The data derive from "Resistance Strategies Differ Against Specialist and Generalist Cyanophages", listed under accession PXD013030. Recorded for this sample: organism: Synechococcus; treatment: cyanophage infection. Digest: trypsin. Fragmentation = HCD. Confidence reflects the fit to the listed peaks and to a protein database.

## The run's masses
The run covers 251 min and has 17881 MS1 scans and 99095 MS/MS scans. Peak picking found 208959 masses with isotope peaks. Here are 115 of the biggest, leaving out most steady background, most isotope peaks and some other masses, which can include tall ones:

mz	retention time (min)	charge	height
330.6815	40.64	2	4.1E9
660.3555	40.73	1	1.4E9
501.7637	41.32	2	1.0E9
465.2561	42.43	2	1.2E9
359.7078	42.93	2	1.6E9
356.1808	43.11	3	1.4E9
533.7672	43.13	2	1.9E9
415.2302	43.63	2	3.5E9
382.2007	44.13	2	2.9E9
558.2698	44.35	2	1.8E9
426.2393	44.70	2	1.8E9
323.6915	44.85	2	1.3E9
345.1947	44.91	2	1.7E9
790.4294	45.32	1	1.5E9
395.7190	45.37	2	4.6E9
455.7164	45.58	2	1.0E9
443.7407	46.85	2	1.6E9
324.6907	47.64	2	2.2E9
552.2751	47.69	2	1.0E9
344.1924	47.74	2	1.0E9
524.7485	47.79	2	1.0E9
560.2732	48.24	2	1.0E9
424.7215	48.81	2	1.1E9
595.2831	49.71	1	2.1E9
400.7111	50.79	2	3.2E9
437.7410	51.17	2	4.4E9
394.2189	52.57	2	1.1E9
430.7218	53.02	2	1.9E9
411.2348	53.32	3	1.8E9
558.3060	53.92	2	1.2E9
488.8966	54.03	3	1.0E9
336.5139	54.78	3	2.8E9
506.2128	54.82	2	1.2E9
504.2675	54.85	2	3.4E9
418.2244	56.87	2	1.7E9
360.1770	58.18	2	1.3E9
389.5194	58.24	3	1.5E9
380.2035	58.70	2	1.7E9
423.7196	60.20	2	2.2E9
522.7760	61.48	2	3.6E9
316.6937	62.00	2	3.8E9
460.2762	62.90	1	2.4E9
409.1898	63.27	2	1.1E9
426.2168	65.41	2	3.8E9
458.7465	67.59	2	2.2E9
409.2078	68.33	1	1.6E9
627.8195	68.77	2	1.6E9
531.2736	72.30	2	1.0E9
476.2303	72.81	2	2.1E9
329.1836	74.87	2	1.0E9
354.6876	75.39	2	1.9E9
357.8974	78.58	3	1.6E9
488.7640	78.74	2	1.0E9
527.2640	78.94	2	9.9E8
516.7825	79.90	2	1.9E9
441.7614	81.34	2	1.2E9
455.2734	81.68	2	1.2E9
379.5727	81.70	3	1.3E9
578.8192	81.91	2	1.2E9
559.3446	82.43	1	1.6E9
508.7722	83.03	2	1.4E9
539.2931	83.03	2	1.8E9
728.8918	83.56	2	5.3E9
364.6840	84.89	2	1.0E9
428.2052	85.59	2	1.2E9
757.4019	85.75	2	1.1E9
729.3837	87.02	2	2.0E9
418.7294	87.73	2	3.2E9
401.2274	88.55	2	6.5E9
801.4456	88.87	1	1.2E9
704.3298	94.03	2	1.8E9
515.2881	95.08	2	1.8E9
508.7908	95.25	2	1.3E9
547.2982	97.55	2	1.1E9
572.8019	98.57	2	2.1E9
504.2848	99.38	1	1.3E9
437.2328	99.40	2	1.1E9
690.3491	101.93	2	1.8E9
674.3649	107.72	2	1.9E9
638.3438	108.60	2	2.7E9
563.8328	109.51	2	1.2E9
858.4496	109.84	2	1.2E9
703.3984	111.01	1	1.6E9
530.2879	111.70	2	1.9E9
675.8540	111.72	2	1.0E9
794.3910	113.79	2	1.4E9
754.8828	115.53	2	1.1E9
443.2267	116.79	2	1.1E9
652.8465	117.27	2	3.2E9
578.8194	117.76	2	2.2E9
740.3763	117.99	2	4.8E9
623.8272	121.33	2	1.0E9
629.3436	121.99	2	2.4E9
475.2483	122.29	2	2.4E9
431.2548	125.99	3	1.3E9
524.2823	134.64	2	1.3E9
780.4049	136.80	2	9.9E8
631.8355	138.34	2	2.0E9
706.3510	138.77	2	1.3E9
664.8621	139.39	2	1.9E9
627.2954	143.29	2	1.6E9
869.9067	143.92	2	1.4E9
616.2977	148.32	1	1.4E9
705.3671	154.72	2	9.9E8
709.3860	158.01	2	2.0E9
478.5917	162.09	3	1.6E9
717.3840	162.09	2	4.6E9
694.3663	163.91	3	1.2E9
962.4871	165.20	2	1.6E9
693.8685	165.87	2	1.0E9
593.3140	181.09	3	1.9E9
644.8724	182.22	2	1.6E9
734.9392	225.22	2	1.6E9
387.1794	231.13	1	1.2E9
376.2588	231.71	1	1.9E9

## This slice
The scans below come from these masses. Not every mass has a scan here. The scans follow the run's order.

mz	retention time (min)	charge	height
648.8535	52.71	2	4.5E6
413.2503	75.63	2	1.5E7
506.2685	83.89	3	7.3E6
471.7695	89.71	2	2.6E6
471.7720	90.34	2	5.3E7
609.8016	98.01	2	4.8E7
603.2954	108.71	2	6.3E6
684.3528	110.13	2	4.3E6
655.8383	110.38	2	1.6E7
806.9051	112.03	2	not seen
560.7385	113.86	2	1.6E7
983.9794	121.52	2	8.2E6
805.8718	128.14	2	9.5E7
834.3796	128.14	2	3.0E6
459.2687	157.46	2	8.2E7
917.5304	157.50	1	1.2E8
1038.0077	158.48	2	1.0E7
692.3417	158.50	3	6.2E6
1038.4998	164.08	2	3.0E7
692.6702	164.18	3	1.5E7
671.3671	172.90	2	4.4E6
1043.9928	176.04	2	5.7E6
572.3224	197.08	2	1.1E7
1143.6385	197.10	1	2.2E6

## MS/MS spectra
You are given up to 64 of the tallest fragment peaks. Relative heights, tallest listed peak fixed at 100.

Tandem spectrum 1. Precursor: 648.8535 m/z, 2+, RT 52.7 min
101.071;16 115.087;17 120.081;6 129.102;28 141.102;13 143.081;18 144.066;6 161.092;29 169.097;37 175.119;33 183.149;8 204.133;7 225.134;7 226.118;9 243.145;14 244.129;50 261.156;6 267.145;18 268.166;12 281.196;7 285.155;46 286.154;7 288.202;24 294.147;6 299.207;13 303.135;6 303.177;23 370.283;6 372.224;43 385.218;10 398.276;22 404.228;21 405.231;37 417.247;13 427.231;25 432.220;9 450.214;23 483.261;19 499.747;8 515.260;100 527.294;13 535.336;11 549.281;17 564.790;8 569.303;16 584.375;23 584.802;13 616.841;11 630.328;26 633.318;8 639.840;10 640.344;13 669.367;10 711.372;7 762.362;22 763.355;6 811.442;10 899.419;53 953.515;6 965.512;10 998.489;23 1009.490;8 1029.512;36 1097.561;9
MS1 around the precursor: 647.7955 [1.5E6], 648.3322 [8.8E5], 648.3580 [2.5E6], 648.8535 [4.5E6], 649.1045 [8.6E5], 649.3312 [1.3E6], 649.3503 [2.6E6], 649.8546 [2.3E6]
Likeliest peptide: KAVVHETDELR [fairly confident, 90%]
Explained peaks:
899.419: y7
175.119: y1
288.202: y2
998.489: y8
450.214: y7++
398.276: b4
762.362: y6
549.281: y9++
417.247: y3
640.344: prec-H2O++ M+1
584.802: y10++
299.207: b3
268.166: b5++
535.336: b5
639.840: prec-H2O++
1097.561: y9
432.220: b8-NH3++
1009.490: b9
499.747: y8++
633.318: y5
281.196: b3-H2O
370.283: a4

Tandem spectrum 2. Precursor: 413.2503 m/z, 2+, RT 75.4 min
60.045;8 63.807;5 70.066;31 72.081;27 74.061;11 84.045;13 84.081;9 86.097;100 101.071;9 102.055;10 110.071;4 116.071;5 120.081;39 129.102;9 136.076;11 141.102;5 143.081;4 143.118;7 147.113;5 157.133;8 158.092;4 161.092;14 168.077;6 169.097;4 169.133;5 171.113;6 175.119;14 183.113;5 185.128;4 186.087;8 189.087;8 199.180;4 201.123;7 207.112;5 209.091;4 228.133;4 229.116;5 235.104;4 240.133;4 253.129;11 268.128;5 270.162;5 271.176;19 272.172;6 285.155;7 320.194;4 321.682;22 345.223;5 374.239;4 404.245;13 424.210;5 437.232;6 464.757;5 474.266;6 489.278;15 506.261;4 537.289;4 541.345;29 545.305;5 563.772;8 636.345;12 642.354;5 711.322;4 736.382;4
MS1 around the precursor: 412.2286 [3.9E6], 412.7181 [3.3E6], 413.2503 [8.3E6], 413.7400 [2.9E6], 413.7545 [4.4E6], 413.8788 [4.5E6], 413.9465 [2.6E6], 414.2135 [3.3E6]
Likeliest peptide: QGVPVAVR [fairly confident, 90%]
Explained peaks:
70.066: immonium P
541.345: y5
72.081: immonium V
271.176: y5++
175.119: y1
404.245: prec-H2O++
84.045: immonium Q-NH3
101.071: a1
186.087: b2
285.155: b3
168.077: b2-H2O
345.223: y3
268.128: b3-NH3
158.092: a2

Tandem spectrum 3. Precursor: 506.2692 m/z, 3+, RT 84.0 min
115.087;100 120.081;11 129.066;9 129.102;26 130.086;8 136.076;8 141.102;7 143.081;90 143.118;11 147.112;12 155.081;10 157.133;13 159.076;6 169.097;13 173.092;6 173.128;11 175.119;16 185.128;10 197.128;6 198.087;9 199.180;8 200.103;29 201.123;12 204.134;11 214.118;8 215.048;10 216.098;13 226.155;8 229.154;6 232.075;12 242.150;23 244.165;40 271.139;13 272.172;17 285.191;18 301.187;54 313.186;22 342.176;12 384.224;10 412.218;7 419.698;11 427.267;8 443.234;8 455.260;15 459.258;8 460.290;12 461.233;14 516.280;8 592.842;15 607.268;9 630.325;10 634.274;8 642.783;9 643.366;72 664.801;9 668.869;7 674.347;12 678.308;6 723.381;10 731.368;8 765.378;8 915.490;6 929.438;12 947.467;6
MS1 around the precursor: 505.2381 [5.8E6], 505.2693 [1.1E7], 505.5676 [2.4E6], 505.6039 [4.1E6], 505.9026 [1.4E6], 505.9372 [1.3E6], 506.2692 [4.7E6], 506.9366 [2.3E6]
Likeliest peptide: AC[Carbamidomethyl]TLRPEGTASVVR [fairly confident, 90%]
Explained peaks:
643.366: y12++
175.119: y1
592.842: y11++
460.290: y4
232.075: b2
723.381: y13++
915.490: y9

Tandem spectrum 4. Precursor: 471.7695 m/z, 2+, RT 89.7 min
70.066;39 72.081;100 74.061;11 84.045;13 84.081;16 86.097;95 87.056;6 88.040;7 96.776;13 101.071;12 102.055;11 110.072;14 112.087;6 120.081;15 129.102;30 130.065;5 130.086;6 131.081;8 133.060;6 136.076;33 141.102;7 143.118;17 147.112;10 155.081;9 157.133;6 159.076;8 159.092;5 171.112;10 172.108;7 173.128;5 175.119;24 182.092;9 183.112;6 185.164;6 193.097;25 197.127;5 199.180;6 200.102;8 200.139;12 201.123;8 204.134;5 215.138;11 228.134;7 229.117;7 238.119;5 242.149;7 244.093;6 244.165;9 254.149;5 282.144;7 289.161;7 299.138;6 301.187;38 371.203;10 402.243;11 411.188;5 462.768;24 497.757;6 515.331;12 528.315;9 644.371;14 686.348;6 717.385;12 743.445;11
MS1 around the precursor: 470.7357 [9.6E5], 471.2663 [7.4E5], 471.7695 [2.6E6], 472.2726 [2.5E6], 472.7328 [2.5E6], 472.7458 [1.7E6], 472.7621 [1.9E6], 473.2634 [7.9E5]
Likeliest peptide: QAVELINR [confident, 99%]
Explained peaks:
72.081: immonium V
86.097: immonium L/I
175.119: y1
462.768: prec-H2O++
644.371: y5
84.045: immonium E-H2O
515.331: y4
101.071: a1
102.055: immonium E
743.445: y6
402.243: y3
182.092: b2-H2O
200.102: b2
172.108: a2
282.144: b3-NH3
289.161: y2
87.056: immonium N
112.087: immonium R-NH3
411.188: b4-NH3

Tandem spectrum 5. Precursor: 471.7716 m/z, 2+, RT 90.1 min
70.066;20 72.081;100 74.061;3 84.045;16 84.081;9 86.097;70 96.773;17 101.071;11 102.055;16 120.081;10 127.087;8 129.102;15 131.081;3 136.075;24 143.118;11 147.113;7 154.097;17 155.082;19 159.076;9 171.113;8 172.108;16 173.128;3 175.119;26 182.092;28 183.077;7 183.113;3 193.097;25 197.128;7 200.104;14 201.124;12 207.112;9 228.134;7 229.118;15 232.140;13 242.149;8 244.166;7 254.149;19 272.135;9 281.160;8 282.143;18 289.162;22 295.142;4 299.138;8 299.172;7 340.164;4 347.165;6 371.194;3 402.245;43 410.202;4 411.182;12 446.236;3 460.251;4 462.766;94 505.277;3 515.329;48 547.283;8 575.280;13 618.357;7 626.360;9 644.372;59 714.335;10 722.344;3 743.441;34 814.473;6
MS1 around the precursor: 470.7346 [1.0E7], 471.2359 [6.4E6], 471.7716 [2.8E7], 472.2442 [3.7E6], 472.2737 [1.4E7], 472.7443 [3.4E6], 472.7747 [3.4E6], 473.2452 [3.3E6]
The same precursor as scan 4 and at about the same time. Recurring here: that scan's b2, y1, y2, y3, y4, y5 and y6.
Likeliest peptide: QAVELINR [confident, 99%]
Explained peaks:
72.081: immonium V
462.766: prec-H2O++
86.097: immonium L/I
644.372: y5
515.329: y4
402.245: y3
743.441: y6
182.092: b2-H2O
175.119: y1
289.162: y2
282.143: b3-NH3
84.045: immonium E-H2O
102.055: immonium E
172.108: a2
229.118: VE internal
200.104: b2
201.124: VE-CO internal
411.182: b4-NH3
101.071: a1
143.118: AV-CO internal
626.360: y5-H2O
272.135: y2-NH3
171.113: AV internal
281.160: b3-H2O
299.172: b3
228.134: IN internal
183.077: b2-NH3
814.473: y7
410.202: b4-H2O

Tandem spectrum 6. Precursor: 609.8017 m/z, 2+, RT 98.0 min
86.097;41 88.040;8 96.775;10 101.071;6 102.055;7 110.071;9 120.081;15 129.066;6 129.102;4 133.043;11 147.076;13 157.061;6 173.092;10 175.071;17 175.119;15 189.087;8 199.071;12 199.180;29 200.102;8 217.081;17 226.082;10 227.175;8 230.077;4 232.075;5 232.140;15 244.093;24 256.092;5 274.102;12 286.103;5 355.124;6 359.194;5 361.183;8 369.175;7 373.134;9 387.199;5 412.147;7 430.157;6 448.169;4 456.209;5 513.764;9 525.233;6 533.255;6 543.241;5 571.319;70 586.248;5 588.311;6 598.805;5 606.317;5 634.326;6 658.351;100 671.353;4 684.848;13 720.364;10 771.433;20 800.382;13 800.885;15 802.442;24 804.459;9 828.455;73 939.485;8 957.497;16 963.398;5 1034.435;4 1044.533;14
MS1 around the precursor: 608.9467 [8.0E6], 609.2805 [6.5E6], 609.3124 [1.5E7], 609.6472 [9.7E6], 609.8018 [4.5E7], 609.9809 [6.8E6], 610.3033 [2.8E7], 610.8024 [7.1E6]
Likeliest peptide: SSSEGLSPLEGR [confident, 99%]
Explained peaks:
658.351: y6
828.455: y8
571.319: y5
86.097: immonium L/I
244.093: b3-H2O
771.433: y7
175.071: b2
217.081: SE internal
957.497: y9
232.140: y2
175.119: y1
1044.533: y10
147.076: a2
274.102: SEG internal
199.071: SE-H2O internal
373.134: b4-H2O
513.764: y10-H2O++
361.183: y3
939.485: y9-H2O
189.087: SE-CO internal
102.055: immonium E
430.157: b5-H2O
157.061: b2-H2O
256.092: SEG-H2O internal
543.241: b6-H2O
448.169: b5

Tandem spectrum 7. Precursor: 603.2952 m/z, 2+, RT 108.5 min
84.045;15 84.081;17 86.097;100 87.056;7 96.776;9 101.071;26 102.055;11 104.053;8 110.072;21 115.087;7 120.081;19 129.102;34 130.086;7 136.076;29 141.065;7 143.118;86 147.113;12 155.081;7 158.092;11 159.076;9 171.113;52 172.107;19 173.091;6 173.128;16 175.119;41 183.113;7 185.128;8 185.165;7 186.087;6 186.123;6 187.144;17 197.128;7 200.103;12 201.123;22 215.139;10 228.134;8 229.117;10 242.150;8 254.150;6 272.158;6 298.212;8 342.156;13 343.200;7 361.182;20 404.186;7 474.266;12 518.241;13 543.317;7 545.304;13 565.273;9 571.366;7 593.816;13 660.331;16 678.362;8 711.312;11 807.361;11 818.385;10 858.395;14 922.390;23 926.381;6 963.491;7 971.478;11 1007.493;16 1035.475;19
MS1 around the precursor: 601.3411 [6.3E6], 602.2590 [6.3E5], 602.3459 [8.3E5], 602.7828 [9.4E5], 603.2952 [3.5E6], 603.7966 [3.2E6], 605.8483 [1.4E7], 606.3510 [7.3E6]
Likeliest peptide: AVLDM[Oxidation]DALGER [confident, 99%]
Explained peaks:
86.097: immonium L/I
143.118: a2
171.113: b2
175.119: y1
922.390: y8
201.123: LD-CO internal
361.182: y3
1035.475: y9
660.331: y6
84.045: immonium E-H2O
858.395: y8-CH4SO
545.304: y5
518.241: y9++
474.266: y4
102.055: immonium E
807.361: y7
971.478: y9-CH4SO
158.092: y1-NH3
229.117: LD internal
185.128: AL internal
242.150: ALG internal
104.053: immonium M
404.186: y7++

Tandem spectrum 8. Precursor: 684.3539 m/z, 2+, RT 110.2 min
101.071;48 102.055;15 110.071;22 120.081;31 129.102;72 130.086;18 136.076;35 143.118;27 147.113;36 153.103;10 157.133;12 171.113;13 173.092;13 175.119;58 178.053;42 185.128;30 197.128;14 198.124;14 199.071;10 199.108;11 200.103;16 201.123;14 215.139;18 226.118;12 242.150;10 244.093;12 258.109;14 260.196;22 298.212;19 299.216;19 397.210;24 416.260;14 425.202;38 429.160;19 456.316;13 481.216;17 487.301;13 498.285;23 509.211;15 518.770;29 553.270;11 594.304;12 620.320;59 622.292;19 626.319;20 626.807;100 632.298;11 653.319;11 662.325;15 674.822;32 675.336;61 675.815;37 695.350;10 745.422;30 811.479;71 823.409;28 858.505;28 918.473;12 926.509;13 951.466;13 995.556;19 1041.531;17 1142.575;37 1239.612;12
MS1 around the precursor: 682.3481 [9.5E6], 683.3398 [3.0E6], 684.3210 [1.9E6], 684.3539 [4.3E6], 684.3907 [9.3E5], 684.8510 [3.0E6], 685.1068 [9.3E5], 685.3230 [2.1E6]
Likeliest peptide: [Carbamidomethyl]-APTDDPNIQALR [leaning, 80%]
Explained peaks:
811.479: y7
620.320: y11++
175.119: y1
101.071: a1
1142.575: y10
429.160: PTDD internal
1041.531: y9
198.124: a2
487.301: y4
926.509: y8
226.118: b2

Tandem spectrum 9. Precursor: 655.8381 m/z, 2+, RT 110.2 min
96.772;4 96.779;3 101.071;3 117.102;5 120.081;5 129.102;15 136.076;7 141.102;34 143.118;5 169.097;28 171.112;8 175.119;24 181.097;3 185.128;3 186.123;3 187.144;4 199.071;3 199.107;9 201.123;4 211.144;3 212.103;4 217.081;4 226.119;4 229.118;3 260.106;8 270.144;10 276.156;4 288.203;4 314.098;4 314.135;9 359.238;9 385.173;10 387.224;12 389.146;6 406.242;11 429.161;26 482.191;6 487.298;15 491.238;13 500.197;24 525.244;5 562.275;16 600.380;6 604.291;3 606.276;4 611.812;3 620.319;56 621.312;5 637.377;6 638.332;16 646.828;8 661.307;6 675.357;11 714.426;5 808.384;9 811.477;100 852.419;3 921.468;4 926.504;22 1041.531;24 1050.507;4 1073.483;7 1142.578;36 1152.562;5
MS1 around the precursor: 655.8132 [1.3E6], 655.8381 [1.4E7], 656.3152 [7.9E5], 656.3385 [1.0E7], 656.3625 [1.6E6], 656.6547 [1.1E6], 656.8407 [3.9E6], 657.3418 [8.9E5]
Likeliest peptide: APTDDPNIQALR [confident, 99%]
Explained peaks:
811.477: y7
620.319: y11++
1142.578: y10
141.102: a2
169.097: b2
429.161: PTDD internal
175.119: y1
500.197: b5
1041.531: y9
926.504: y8
487.298: y4
406.242: y7++
385.173: b4
270.144: b3
359.238: y3
314.135: PTD internal
199.107: PT internal
646.828: prec-H2O++
171.112: PT-CO internal
600.380: y5
482.191: b5-H2O
714.426: y6
288.203: y2
212.103: PN internal
217.081: TD internal
101.071: immonium Q
199.071: TD-H2O internal
185.128: AL internal
181.097: PT-H2O internal

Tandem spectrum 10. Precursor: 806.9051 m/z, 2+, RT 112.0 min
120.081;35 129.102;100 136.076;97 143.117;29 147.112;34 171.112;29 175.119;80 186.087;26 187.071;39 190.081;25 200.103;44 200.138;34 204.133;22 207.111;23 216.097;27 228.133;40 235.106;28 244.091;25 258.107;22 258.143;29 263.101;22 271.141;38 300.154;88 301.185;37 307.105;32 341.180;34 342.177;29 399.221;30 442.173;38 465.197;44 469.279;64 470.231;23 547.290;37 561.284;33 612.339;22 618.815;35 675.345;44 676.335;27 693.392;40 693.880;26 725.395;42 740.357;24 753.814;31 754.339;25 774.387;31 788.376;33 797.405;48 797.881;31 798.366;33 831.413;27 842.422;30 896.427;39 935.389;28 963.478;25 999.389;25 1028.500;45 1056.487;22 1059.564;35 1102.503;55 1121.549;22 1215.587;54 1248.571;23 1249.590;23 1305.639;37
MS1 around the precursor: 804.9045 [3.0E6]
Likeliest peptide: AQAAQAQQQLQSAVGN [tentative, 40%]
Explained peaks:
797.405: b8
200.103: b2
271.141: b3
342.177: b4
190.081: y2
470.231: b5

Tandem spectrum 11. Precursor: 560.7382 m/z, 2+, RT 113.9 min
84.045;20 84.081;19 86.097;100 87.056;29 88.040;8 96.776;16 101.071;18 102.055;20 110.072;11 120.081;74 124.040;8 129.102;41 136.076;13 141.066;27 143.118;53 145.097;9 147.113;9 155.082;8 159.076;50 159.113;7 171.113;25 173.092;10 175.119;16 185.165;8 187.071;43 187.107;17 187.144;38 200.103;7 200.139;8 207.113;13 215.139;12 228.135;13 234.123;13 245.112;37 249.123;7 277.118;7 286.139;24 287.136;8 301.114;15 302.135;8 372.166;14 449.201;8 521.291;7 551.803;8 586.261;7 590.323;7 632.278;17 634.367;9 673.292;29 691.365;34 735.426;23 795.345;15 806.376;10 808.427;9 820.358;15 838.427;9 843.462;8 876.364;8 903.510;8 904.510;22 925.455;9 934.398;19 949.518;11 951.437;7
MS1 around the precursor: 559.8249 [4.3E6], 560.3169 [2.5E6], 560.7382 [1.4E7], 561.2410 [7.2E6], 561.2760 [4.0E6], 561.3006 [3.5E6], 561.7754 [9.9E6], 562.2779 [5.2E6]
Likeliest peptide: GENFSHFGPE [confident, 99%]
Explained peaks:
120.081: immonium F
159.076: a2
187.071: b2
245.112: y2
673.292: y6
87.056: immonium N
102.055: immonium E
84.045: immonium E-H2O
934.398: y8
820.358: y7
301.114: b3
372.166: FSH internal
110.072: immonium H
449.201: y4
876.364: b8
302.135: y3
586.261: y5

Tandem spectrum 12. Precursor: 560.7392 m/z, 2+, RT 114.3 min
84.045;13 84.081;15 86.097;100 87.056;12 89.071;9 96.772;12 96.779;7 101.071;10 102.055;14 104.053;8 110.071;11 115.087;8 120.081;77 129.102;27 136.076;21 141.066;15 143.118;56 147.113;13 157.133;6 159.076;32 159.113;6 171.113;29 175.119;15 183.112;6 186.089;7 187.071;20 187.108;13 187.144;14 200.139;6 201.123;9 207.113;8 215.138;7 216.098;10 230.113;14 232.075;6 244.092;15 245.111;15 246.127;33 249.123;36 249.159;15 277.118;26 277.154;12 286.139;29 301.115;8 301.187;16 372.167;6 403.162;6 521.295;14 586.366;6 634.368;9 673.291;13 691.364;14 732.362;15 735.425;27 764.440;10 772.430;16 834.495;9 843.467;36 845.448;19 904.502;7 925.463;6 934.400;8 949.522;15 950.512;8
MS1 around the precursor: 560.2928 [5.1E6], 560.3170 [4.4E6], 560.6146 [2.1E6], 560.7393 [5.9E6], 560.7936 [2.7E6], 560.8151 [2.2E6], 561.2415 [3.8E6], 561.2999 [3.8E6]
Likeliest peptide: GENFSHFGPE [doubtful, 35%]
Explained peaks:
120.081: immonium F
159.076: a2
187.071: b2
245.111: y2
102.055: immonium E
673.291: y6
84.045: immonium E-H2O
87.056: immonium N
110.071: immonium H
301.115: b3
934.400: y8

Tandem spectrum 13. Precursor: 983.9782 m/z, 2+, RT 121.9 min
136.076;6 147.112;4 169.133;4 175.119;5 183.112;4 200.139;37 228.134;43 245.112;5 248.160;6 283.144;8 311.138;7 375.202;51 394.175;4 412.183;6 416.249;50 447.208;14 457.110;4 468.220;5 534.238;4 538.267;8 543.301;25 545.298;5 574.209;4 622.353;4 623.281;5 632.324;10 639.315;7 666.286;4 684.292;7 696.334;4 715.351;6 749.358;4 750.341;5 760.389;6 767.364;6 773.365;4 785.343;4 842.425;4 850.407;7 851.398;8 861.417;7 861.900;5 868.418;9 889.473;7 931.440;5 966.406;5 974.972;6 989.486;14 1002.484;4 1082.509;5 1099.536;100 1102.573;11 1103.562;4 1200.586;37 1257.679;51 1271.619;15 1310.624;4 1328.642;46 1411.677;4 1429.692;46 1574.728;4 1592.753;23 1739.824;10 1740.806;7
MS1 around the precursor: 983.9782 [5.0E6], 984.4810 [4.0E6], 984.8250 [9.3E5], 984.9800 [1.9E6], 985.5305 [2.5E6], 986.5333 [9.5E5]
Likeliest peptide: NIFYTGATPNQQSEPATK [confident, 99%]
Explained peaks:
1099.536: y10
375.202: b3
416.249: y4
1328.642: y13
1429.692: y14
228.134: b2
200.139: a2
1200.586: y11
1592.753: y15
1271.619: y12
1739.824: y16
632.324: y6
868.418: b8
538.267: b4
283.144: FY-CO internal
851.398: b8-NH3
684.292: PNQQSE internal
639.315: b5
861.417: y16-H2O++
850.407: b8-H2O
311.138: FY internal
767.364: b7
248.160: y2
715.351: y14++
760.389: y7
974.972: prec-H2O++
136.076: immonium Y
412.183: FYT internal
545.298: y5
861.900: y16-NH3++
1082.509: y10-NH3
750.341: b7-NH3
468.220: PNQQ internal
147.112: y1
749.358: b7-H2O
1310.624: y13-H2O
394.175: FYT-H2O internal
1002.484: y9
1411.677: y14-H2O
696.334: b6

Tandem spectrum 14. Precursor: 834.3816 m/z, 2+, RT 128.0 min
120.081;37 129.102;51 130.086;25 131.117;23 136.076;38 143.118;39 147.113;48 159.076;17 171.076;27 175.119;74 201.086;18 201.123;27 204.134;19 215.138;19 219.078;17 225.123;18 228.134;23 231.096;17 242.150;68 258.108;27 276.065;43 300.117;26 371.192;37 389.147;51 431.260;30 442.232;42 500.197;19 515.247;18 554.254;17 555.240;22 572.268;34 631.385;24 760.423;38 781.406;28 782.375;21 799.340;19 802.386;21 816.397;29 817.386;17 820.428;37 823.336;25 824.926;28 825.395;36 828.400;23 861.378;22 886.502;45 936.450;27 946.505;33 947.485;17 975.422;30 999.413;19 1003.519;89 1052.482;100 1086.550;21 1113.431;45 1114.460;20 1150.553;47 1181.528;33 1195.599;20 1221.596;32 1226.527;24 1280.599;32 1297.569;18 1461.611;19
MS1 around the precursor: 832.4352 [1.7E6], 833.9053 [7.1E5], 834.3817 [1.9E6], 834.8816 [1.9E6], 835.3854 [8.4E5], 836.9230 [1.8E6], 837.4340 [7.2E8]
Likeliest peptide: LQEAINAEDYDAM[Carbamidomethyl]K [doubtful, 30%] or LQEAINAEDYD[Carbamidomethyl]AMK [doubtful, 20%] or LQEAINAED[Carbamidomethyl]YDAMK [doubtful, 20%]
Explained peaks, taking the likeliest candidate:
242.150: b2
129.102: y1-H2O
147.113: y1
1113.431: y9
442.232: b4
136.076: immonium Y
371.192: b3
130.086: y1-NH3
1226.527: y10
799.340: y6
999.413: y8
225.123: b2-NH3
1297.569: y11

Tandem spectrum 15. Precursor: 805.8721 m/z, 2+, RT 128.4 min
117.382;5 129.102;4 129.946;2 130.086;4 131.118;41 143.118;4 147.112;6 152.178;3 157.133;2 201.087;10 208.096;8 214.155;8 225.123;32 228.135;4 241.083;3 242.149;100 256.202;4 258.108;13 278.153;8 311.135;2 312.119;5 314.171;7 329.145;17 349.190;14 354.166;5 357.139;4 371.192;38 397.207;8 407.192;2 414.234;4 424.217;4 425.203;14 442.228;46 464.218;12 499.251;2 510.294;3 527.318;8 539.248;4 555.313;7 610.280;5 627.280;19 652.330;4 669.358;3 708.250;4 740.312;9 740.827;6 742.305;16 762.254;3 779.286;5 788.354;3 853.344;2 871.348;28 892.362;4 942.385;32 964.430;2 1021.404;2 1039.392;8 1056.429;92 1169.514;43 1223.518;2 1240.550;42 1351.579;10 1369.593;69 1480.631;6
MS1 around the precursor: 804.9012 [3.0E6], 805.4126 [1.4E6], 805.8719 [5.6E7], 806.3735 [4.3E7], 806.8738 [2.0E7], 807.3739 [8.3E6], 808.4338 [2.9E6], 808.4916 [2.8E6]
Likeliest peptide: LQEAINAEDYDAMK [confident, 99%]
Explained peaks:
242.149: b2
1056.429: y9
1369.593: y12
442.228: b4
1169.514: y10
1240.550: y11
371.192: b3
942.385: y8
225.123: b2-NH3
871.348: y7
627.280: y5
329.145: QEA internal
742.305: y6
425.203: b4-NH3
349.190: y3
258.108: QE internal
464.218: y4
201.087: EA internal
1351.579: y12-H2O
214.155: a2
278.153: y2
527.318: a5
314.171: EAI internal
555.313: b5
147.112: y1
1480.631: y13-NH3
354.166: b3-NH3
130.086: y1-NH3
424.217: b4-H2O
652.330: b6-NH3
228.135: IN internal
129.102: y1-H2O
414.234: a4
669.358: b6
853.344: y7-H2O
311.135: QEA-H2O internal
1223.518: y11-NH3

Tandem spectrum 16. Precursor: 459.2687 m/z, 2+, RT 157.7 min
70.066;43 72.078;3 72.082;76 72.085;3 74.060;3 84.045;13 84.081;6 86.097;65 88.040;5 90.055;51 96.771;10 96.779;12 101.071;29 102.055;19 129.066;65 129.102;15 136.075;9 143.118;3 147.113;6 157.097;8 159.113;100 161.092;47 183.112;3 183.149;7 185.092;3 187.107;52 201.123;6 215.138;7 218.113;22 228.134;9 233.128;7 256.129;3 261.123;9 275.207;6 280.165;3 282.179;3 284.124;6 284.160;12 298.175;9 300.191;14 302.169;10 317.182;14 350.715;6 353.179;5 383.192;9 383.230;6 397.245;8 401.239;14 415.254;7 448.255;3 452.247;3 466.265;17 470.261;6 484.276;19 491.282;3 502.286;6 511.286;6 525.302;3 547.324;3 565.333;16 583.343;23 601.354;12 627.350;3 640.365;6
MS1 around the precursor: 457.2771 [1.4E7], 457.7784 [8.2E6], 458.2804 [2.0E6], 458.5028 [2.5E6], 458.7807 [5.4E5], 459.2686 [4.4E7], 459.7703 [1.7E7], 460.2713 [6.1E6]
Likeliest peptide: SVITTVVGAA [confident, 99%]
Explained peaks:
159.113: a2
72.082: immonium V
129.066: GA internal
86.097: immonium L/I
187.107: b2
90.055: y1
161.092: y2
101.071: GA-CO internal
583.343: b6-H2O
218.113: y3
484.276: b5-H2O
129.102: VG-CO internal
300.191: b3
401.239: b4
317.182: y4
601.354: b6
284.160: TTV-H2O internal
302.169: TTV internal
228.134: VGA internal
157.097: VG internal
415.254: VITT internal
215.138: IT internal
383.230: b4-H2O
502.286: b5
201.123: TV internal
183.112: TV-H2O internal
74.060: immonium T
282.179: b3-H2O

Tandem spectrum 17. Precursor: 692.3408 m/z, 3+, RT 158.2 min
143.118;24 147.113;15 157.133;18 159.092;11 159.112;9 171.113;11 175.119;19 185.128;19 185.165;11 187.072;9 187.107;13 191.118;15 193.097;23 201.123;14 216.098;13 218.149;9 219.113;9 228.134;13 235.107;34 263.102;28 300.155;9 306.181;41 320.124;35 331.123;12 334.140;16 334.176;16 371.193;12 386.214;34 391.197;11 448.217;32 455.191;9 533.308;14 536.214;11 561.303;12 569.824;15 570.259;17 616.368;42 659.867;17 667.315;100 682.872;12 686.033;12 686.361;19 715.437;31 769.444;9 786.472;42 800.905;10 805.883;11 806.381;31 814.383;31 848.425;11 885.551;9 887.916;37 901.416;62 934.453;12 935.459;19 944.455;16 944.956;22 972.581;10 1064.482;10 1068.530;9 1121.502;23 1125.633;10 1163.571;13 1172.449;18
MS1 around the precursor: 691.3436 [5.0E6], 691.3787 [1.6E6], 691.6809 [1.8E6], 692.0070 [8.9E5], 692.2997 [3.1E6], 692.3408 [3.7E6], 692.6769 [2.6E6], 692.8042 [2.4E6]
Likeliest peptide: AGLEANGGSC[Carbamidomethyl]DASVAVGELVAK [fairly confident, 90%]
Explained peaks:
786.472: y8
616.368: y6
715.437: y7
147.113: y1
201.123: y2-NH3
371.193: b4
972.581: y10
769.444: y8-NH3
218.149: y2
885.551: y9
159.112: y3++

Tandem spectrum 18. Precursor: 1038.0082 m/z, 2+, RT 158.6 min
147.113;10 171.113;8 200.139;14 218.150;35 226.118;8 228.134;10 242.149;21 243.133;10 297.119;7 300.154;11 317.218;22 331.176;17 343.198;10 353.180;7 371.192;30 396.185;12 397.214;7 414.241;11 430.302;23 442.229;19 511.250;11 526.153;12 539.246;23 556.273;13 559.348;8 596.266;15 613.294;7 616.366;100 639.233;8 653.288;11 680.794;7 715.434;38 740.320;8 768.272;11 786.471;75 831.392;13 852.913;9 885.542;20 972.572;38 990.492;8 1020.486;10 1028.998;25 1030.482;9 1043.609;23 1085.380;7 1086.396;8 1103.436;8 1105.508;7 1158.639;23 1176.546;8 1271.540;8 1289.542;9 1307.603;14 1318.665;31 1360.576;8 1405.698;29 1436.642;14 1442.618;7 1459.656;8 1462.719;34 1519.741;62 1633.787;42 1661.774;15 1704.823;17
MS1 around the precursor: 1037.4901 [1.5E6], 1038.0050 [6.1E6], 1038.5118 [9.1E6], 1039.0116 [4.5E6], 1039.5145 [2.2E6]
Same neutral mass as scan 17, at another charge and at about the same time. Shared peaks include that scan's b4, y1, y2, y6, y7, y8, y9 and y10.
Likeliest peptide: AGLEANGGSC[Carbamidomethyl]DASVAVGELVAK [confident, 99%]
Explained peaks:
616.366: y6
786.471: y8
1519.741: y16
1633.787: y17
972.572: y10
715.434: y7
218.150: y2
1462.719: y15
1318.665: y13
371.192: b4
1405.698: y14
1028.998: prec-H2O++
430.302: y4
1043.609: y11
1158.639: y12
539.246: b6-NH3
317.218: y3
242.149: b3
885.542: y9
442.229: b5
1704.823: y18
596.266: b7-NH3
200.139: y2-H2O
556.273: b6
653.288: b8-NH3
300.154: GLE internal
147.113: y1
343.198: a4
228.134: AVG internal
243.133: LE internal
1289.542: b14
852.913: y18++
171.113: GL internal
1271.540: b14-H2O
740.320: b9-NH3
559.348: y5
1103.436: b12
1360.576: b15
1459.656: b16
353.180: b4-H2O
1442.618: b16-NH3
613.294: b7

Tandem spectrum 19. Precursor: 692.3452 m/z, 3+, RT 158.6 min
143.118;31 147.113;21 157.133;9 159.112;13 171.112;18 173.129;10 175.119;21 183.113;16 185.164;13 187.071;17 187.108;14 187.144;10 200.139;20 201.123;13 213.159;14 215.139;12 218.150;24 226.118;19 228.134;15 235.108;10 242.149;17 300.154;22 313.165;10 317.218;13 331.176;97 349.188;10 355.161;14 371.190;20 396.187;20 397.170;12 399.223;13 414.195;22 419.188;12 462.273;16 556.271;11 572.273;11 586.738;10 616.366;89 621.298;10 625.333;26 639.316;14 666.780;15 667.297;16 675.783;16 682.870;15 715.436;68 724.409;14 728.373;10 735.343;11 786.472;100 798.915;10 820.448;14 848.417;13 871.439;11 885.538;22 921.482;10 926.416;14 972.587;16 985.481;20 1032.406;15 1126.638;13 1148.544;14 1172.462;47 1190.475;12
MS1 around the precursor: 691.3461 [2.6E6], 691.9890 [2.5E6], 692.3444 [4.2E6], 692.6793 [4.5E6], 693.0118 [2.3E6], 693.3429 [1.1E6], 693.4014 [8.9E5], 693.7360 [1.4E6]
Same neutral mass as scan 18, in a different charge state and at about the same time. Shared peaks include that scan's b6, y1, y2, y3, y6, y7, y8 and y9.
Likeliest peptide: AGLEANGGSC[Carbamidomethyl]DASVAVGELVAK [fairly confident, 90%]
Explained peaks:
786.472: y8
616.366: y6
715.436: y7
1172.462: b13-H2O
218.150: y2
300.154: GLE internal
885.538: y9
147.113: y1
371.190: b4
200.139: y2-H2O
242.149: b3
228.134: AVG internal
1032.406: b11
159.112: y3++
201.123: y2-NH3
317.218: y3
399.223: VGEL internal
1190.475: b13
556.271: b6

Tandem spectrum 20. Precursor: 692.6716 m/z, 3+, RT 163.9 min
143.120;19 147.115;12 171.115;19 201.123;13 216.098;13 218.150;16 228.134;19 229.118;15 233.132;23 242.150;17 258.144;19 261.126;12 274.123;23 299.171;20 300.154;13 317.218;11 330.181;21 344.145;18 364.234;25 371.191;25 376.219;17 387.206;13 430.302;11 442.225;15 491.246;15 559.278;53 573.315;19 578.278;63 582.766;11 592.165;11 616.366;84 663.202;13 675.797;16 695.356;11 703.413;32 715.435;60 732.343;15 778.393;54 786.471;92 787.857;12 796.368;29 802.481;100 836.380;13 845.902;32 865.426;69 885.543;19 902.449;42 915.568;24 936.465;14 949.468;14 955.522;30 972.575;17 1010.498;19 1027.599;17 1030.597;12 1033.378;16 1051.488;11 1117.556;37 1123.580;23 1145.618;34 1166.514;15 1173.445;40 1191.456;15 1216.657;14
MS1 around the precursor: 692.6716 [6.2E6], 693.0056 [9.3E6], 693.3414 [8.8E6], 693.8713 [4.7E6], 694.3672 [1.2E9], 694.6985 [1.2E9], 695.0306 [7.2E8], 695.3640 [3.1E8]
Compared with scan 19, this peptide measures about 0.98 Da heavier. Recurring here: that scan's b4, y1, y2, y3, y6, y7, y8 and y9. Moved by the same mass: that scan's b13 to 1191.456.
Likeliest peptide: AGLEAN[Deamidated]GGSC[Carbamidomethyl]DASVAVGELVAK [fairly confident, 85%]
Explained peaks:
786.471: y8
616.366: y6
715.435: y7
1173.445: b13-H2O
371.191: b4
228.134: AVG internal
258.144: ASV internal
885.543: y9
972.575: y10
242.150: b3
218.150: y2
1191.456: b13
442.225: b5
201.123: y2-NH3
300.154: GLE internal
147.115: y1
430.302: y4
317.218: y3

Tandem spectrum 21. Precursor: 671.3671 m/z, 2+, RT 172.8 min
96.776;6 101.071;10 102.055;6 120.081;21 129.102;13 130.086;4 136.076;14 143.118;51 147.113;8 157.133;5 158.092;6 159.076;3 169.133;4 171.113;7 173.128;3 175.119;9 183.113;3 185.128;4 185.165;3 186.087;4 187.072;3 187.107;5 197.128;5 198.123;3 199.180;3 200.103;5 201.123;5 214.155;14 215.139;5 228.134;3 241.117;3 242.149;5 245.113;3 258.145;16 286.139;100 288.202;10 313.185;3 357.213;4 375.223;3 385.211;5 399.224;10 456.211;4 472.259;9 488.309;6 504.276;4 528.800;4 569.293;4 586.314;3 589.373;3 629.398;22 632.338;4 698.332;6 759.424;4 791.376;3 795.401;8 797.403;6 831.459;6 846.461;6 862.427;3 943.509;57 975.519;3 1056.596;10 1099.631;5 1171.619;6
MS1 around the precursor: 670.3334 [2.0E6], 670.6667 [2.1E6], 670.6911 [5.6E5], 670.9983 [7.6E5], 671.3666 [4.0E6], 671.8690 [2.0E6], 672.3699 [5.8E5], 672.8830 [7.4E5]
Likeliest peptide: [Carbamidomethyl]-LDLPSGVDIEVK [leaning, 80%]
Explained peaks:
286.139: b2
943.509: y9
143.118: a1
258.145: a2
129.102: y1-H2O
1056.596: y10
399.224: b3
472.259: y9++
147.113: y1
171.113: b1
488.309: y4
1171.619: y11
102.055: immonium E
846.461: y8
385.211: GVDI internal
456.211: PSGVD internal
357.213: y3-H2O
569.293: PSGVDI internal
130.086: y1-NH3
528.800: y10++
759.424: y7
375.223: y3
586.314: y11++

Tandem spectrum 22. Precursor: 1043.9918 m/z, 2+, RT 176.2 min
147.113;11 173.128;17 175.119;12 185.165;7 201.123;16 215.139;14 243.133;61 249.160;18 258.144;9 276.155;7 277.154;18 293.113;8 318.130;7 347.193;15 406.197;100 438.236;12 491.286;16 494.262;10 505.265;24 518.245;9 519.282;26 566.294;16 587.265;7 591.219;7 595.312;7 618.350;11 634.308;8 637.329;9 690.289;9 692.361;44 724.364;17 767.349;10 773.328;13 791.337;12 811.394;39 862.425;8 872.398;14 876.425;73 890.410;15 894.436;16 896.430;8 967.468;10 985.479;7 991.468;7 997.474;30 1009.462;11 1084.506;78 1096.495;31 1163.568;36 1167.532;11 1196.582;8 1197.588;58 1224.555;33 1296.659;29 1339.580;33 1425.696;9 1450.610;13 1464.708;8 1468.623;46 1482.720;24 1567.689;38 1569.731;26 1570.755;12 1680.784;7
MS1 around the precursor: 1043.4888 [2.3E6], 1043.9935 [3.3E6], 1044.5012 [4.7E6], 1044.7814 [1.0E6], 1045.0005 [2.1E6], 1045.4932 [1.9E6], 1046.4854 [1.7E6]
Likeliest peptide: SITDTSGEVISWSSAGASGFK [fairly confident, 90%]
Explained peaks:
1084.506: y11
1197.588: y12
811.394: y9
997.474: y10
1296.659: y13
1482.720: y15
277.154: y2-NH3
173.128: a2
724.364: y8
201.123: b2
566.294: y6
890.410: b9
872.398: b9-H2O
773.328: b8-H2O
791.337: b8
438.236: y4
147.113: y1
518.245: b5
637.329: y7
1425.696: y14
1464.708: y15-H2O
318.130: TDT internal
587.265: b6-H2O
985.479: b10-H2O

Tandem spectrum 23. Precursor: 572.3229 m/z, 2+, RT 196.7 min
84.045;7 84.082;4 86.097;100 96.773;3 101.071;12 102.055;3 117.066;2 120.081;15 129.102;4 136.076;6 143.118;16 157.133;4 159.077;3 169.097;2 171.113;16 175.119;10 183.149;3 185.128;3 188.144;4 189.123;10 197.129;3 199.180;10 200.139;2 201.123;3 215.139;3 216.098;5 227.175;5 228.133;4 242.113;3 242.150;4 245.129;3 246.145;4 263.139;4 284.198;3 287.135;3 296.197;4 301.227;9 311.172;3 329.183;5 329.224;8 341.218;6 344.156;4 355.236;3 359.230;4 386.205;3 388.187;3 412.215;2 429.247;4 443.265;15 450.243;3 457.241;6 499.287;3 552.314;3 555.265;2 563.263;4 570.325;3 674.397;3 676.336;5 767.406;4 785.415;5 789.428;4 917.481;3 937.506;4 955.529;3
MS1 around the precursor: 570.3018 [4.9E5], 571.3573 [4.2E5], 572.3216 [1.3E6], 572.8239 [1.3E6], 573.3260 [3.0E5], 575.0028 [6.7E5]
Likeliest peptide: TGQGILSQIGLG [confident, 99%]
Explained peaks:
86.097: immonium L/I
171.113: y2-H2O
101.071: immonium Q
189.123: y2
84.045: immonium Q-NH3
341.218: y4-H2O
457.241: b5
785.415: b8
329.183: LSQ internal
767.406: b8-H2O
359.230: y4
246.145: y3
429.247: a5
228.133: y3-H2O
344.156: b4
937.506: b10-H2O
955.529: b10
159.077: b2
287.135: b3
386.205: SQIG internal
284.198: GIL internal
311.172: LSQ-H2O internal
570.325: b6
552.314: b6-H2O

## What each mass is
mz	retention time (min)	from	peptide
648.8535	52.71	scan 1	KAVVHETDELR
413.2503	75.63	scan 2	QGVPVAVR
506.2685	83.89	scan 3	AC[Carbamidomethyl]TLRPEGTASVVR
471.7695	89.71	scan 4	QAVELINR
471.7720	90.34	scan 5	QAVELINR
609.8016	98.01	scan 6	SSSEGLSPLEGR
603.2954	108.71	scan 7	AVLDM[Oxidation]DALGER
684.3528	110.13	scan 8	[Carbamidomethyl]-APTDDPNIQALR (uncertain)
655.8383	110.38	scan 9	APTDDPNIQALR
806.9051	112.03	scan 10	AQAAQAQQQLQSAVGN (only a guess)
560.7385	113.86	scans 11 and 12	GENFSHFGPE
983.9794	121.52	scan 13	NIFYTGATPNQQSEPATK
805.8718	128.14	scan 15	LQEAINAEDYDAMK
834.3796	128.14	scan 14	LQEAINAEDYDAM[Carbamidomethyl]K (only a guess)
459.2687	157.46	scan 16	SVITTVVGAA
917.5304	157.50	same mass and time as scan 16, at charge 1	SVITTVVGAA
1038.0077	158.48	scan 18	AGLEANGGSC[Carbamidomethyl]DASVAVGELVAK
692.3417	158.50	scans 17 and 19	AGLEANGGSC[Carbamidomethyl]DASVAVGELVAK
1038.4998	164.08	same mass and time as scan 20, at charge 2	AGLEAN[Deamidated]GGSC[Carbamidomethyl]DASVAVGELVAK
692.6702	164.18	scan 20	AGLEAN[Deamidated]GGSC[Carbamidomethyl]DASVAVGELVAK
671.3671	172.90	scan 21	[Carbamidomethyl]-LDLPSGVDIEVK (uncertain)
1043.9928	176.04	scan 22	SITDTSGEVISWSSAGASGFK
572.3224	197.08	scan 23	TGQGILSQIGLG
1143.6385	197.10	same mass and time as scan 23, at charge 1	TGQGILSQIGLG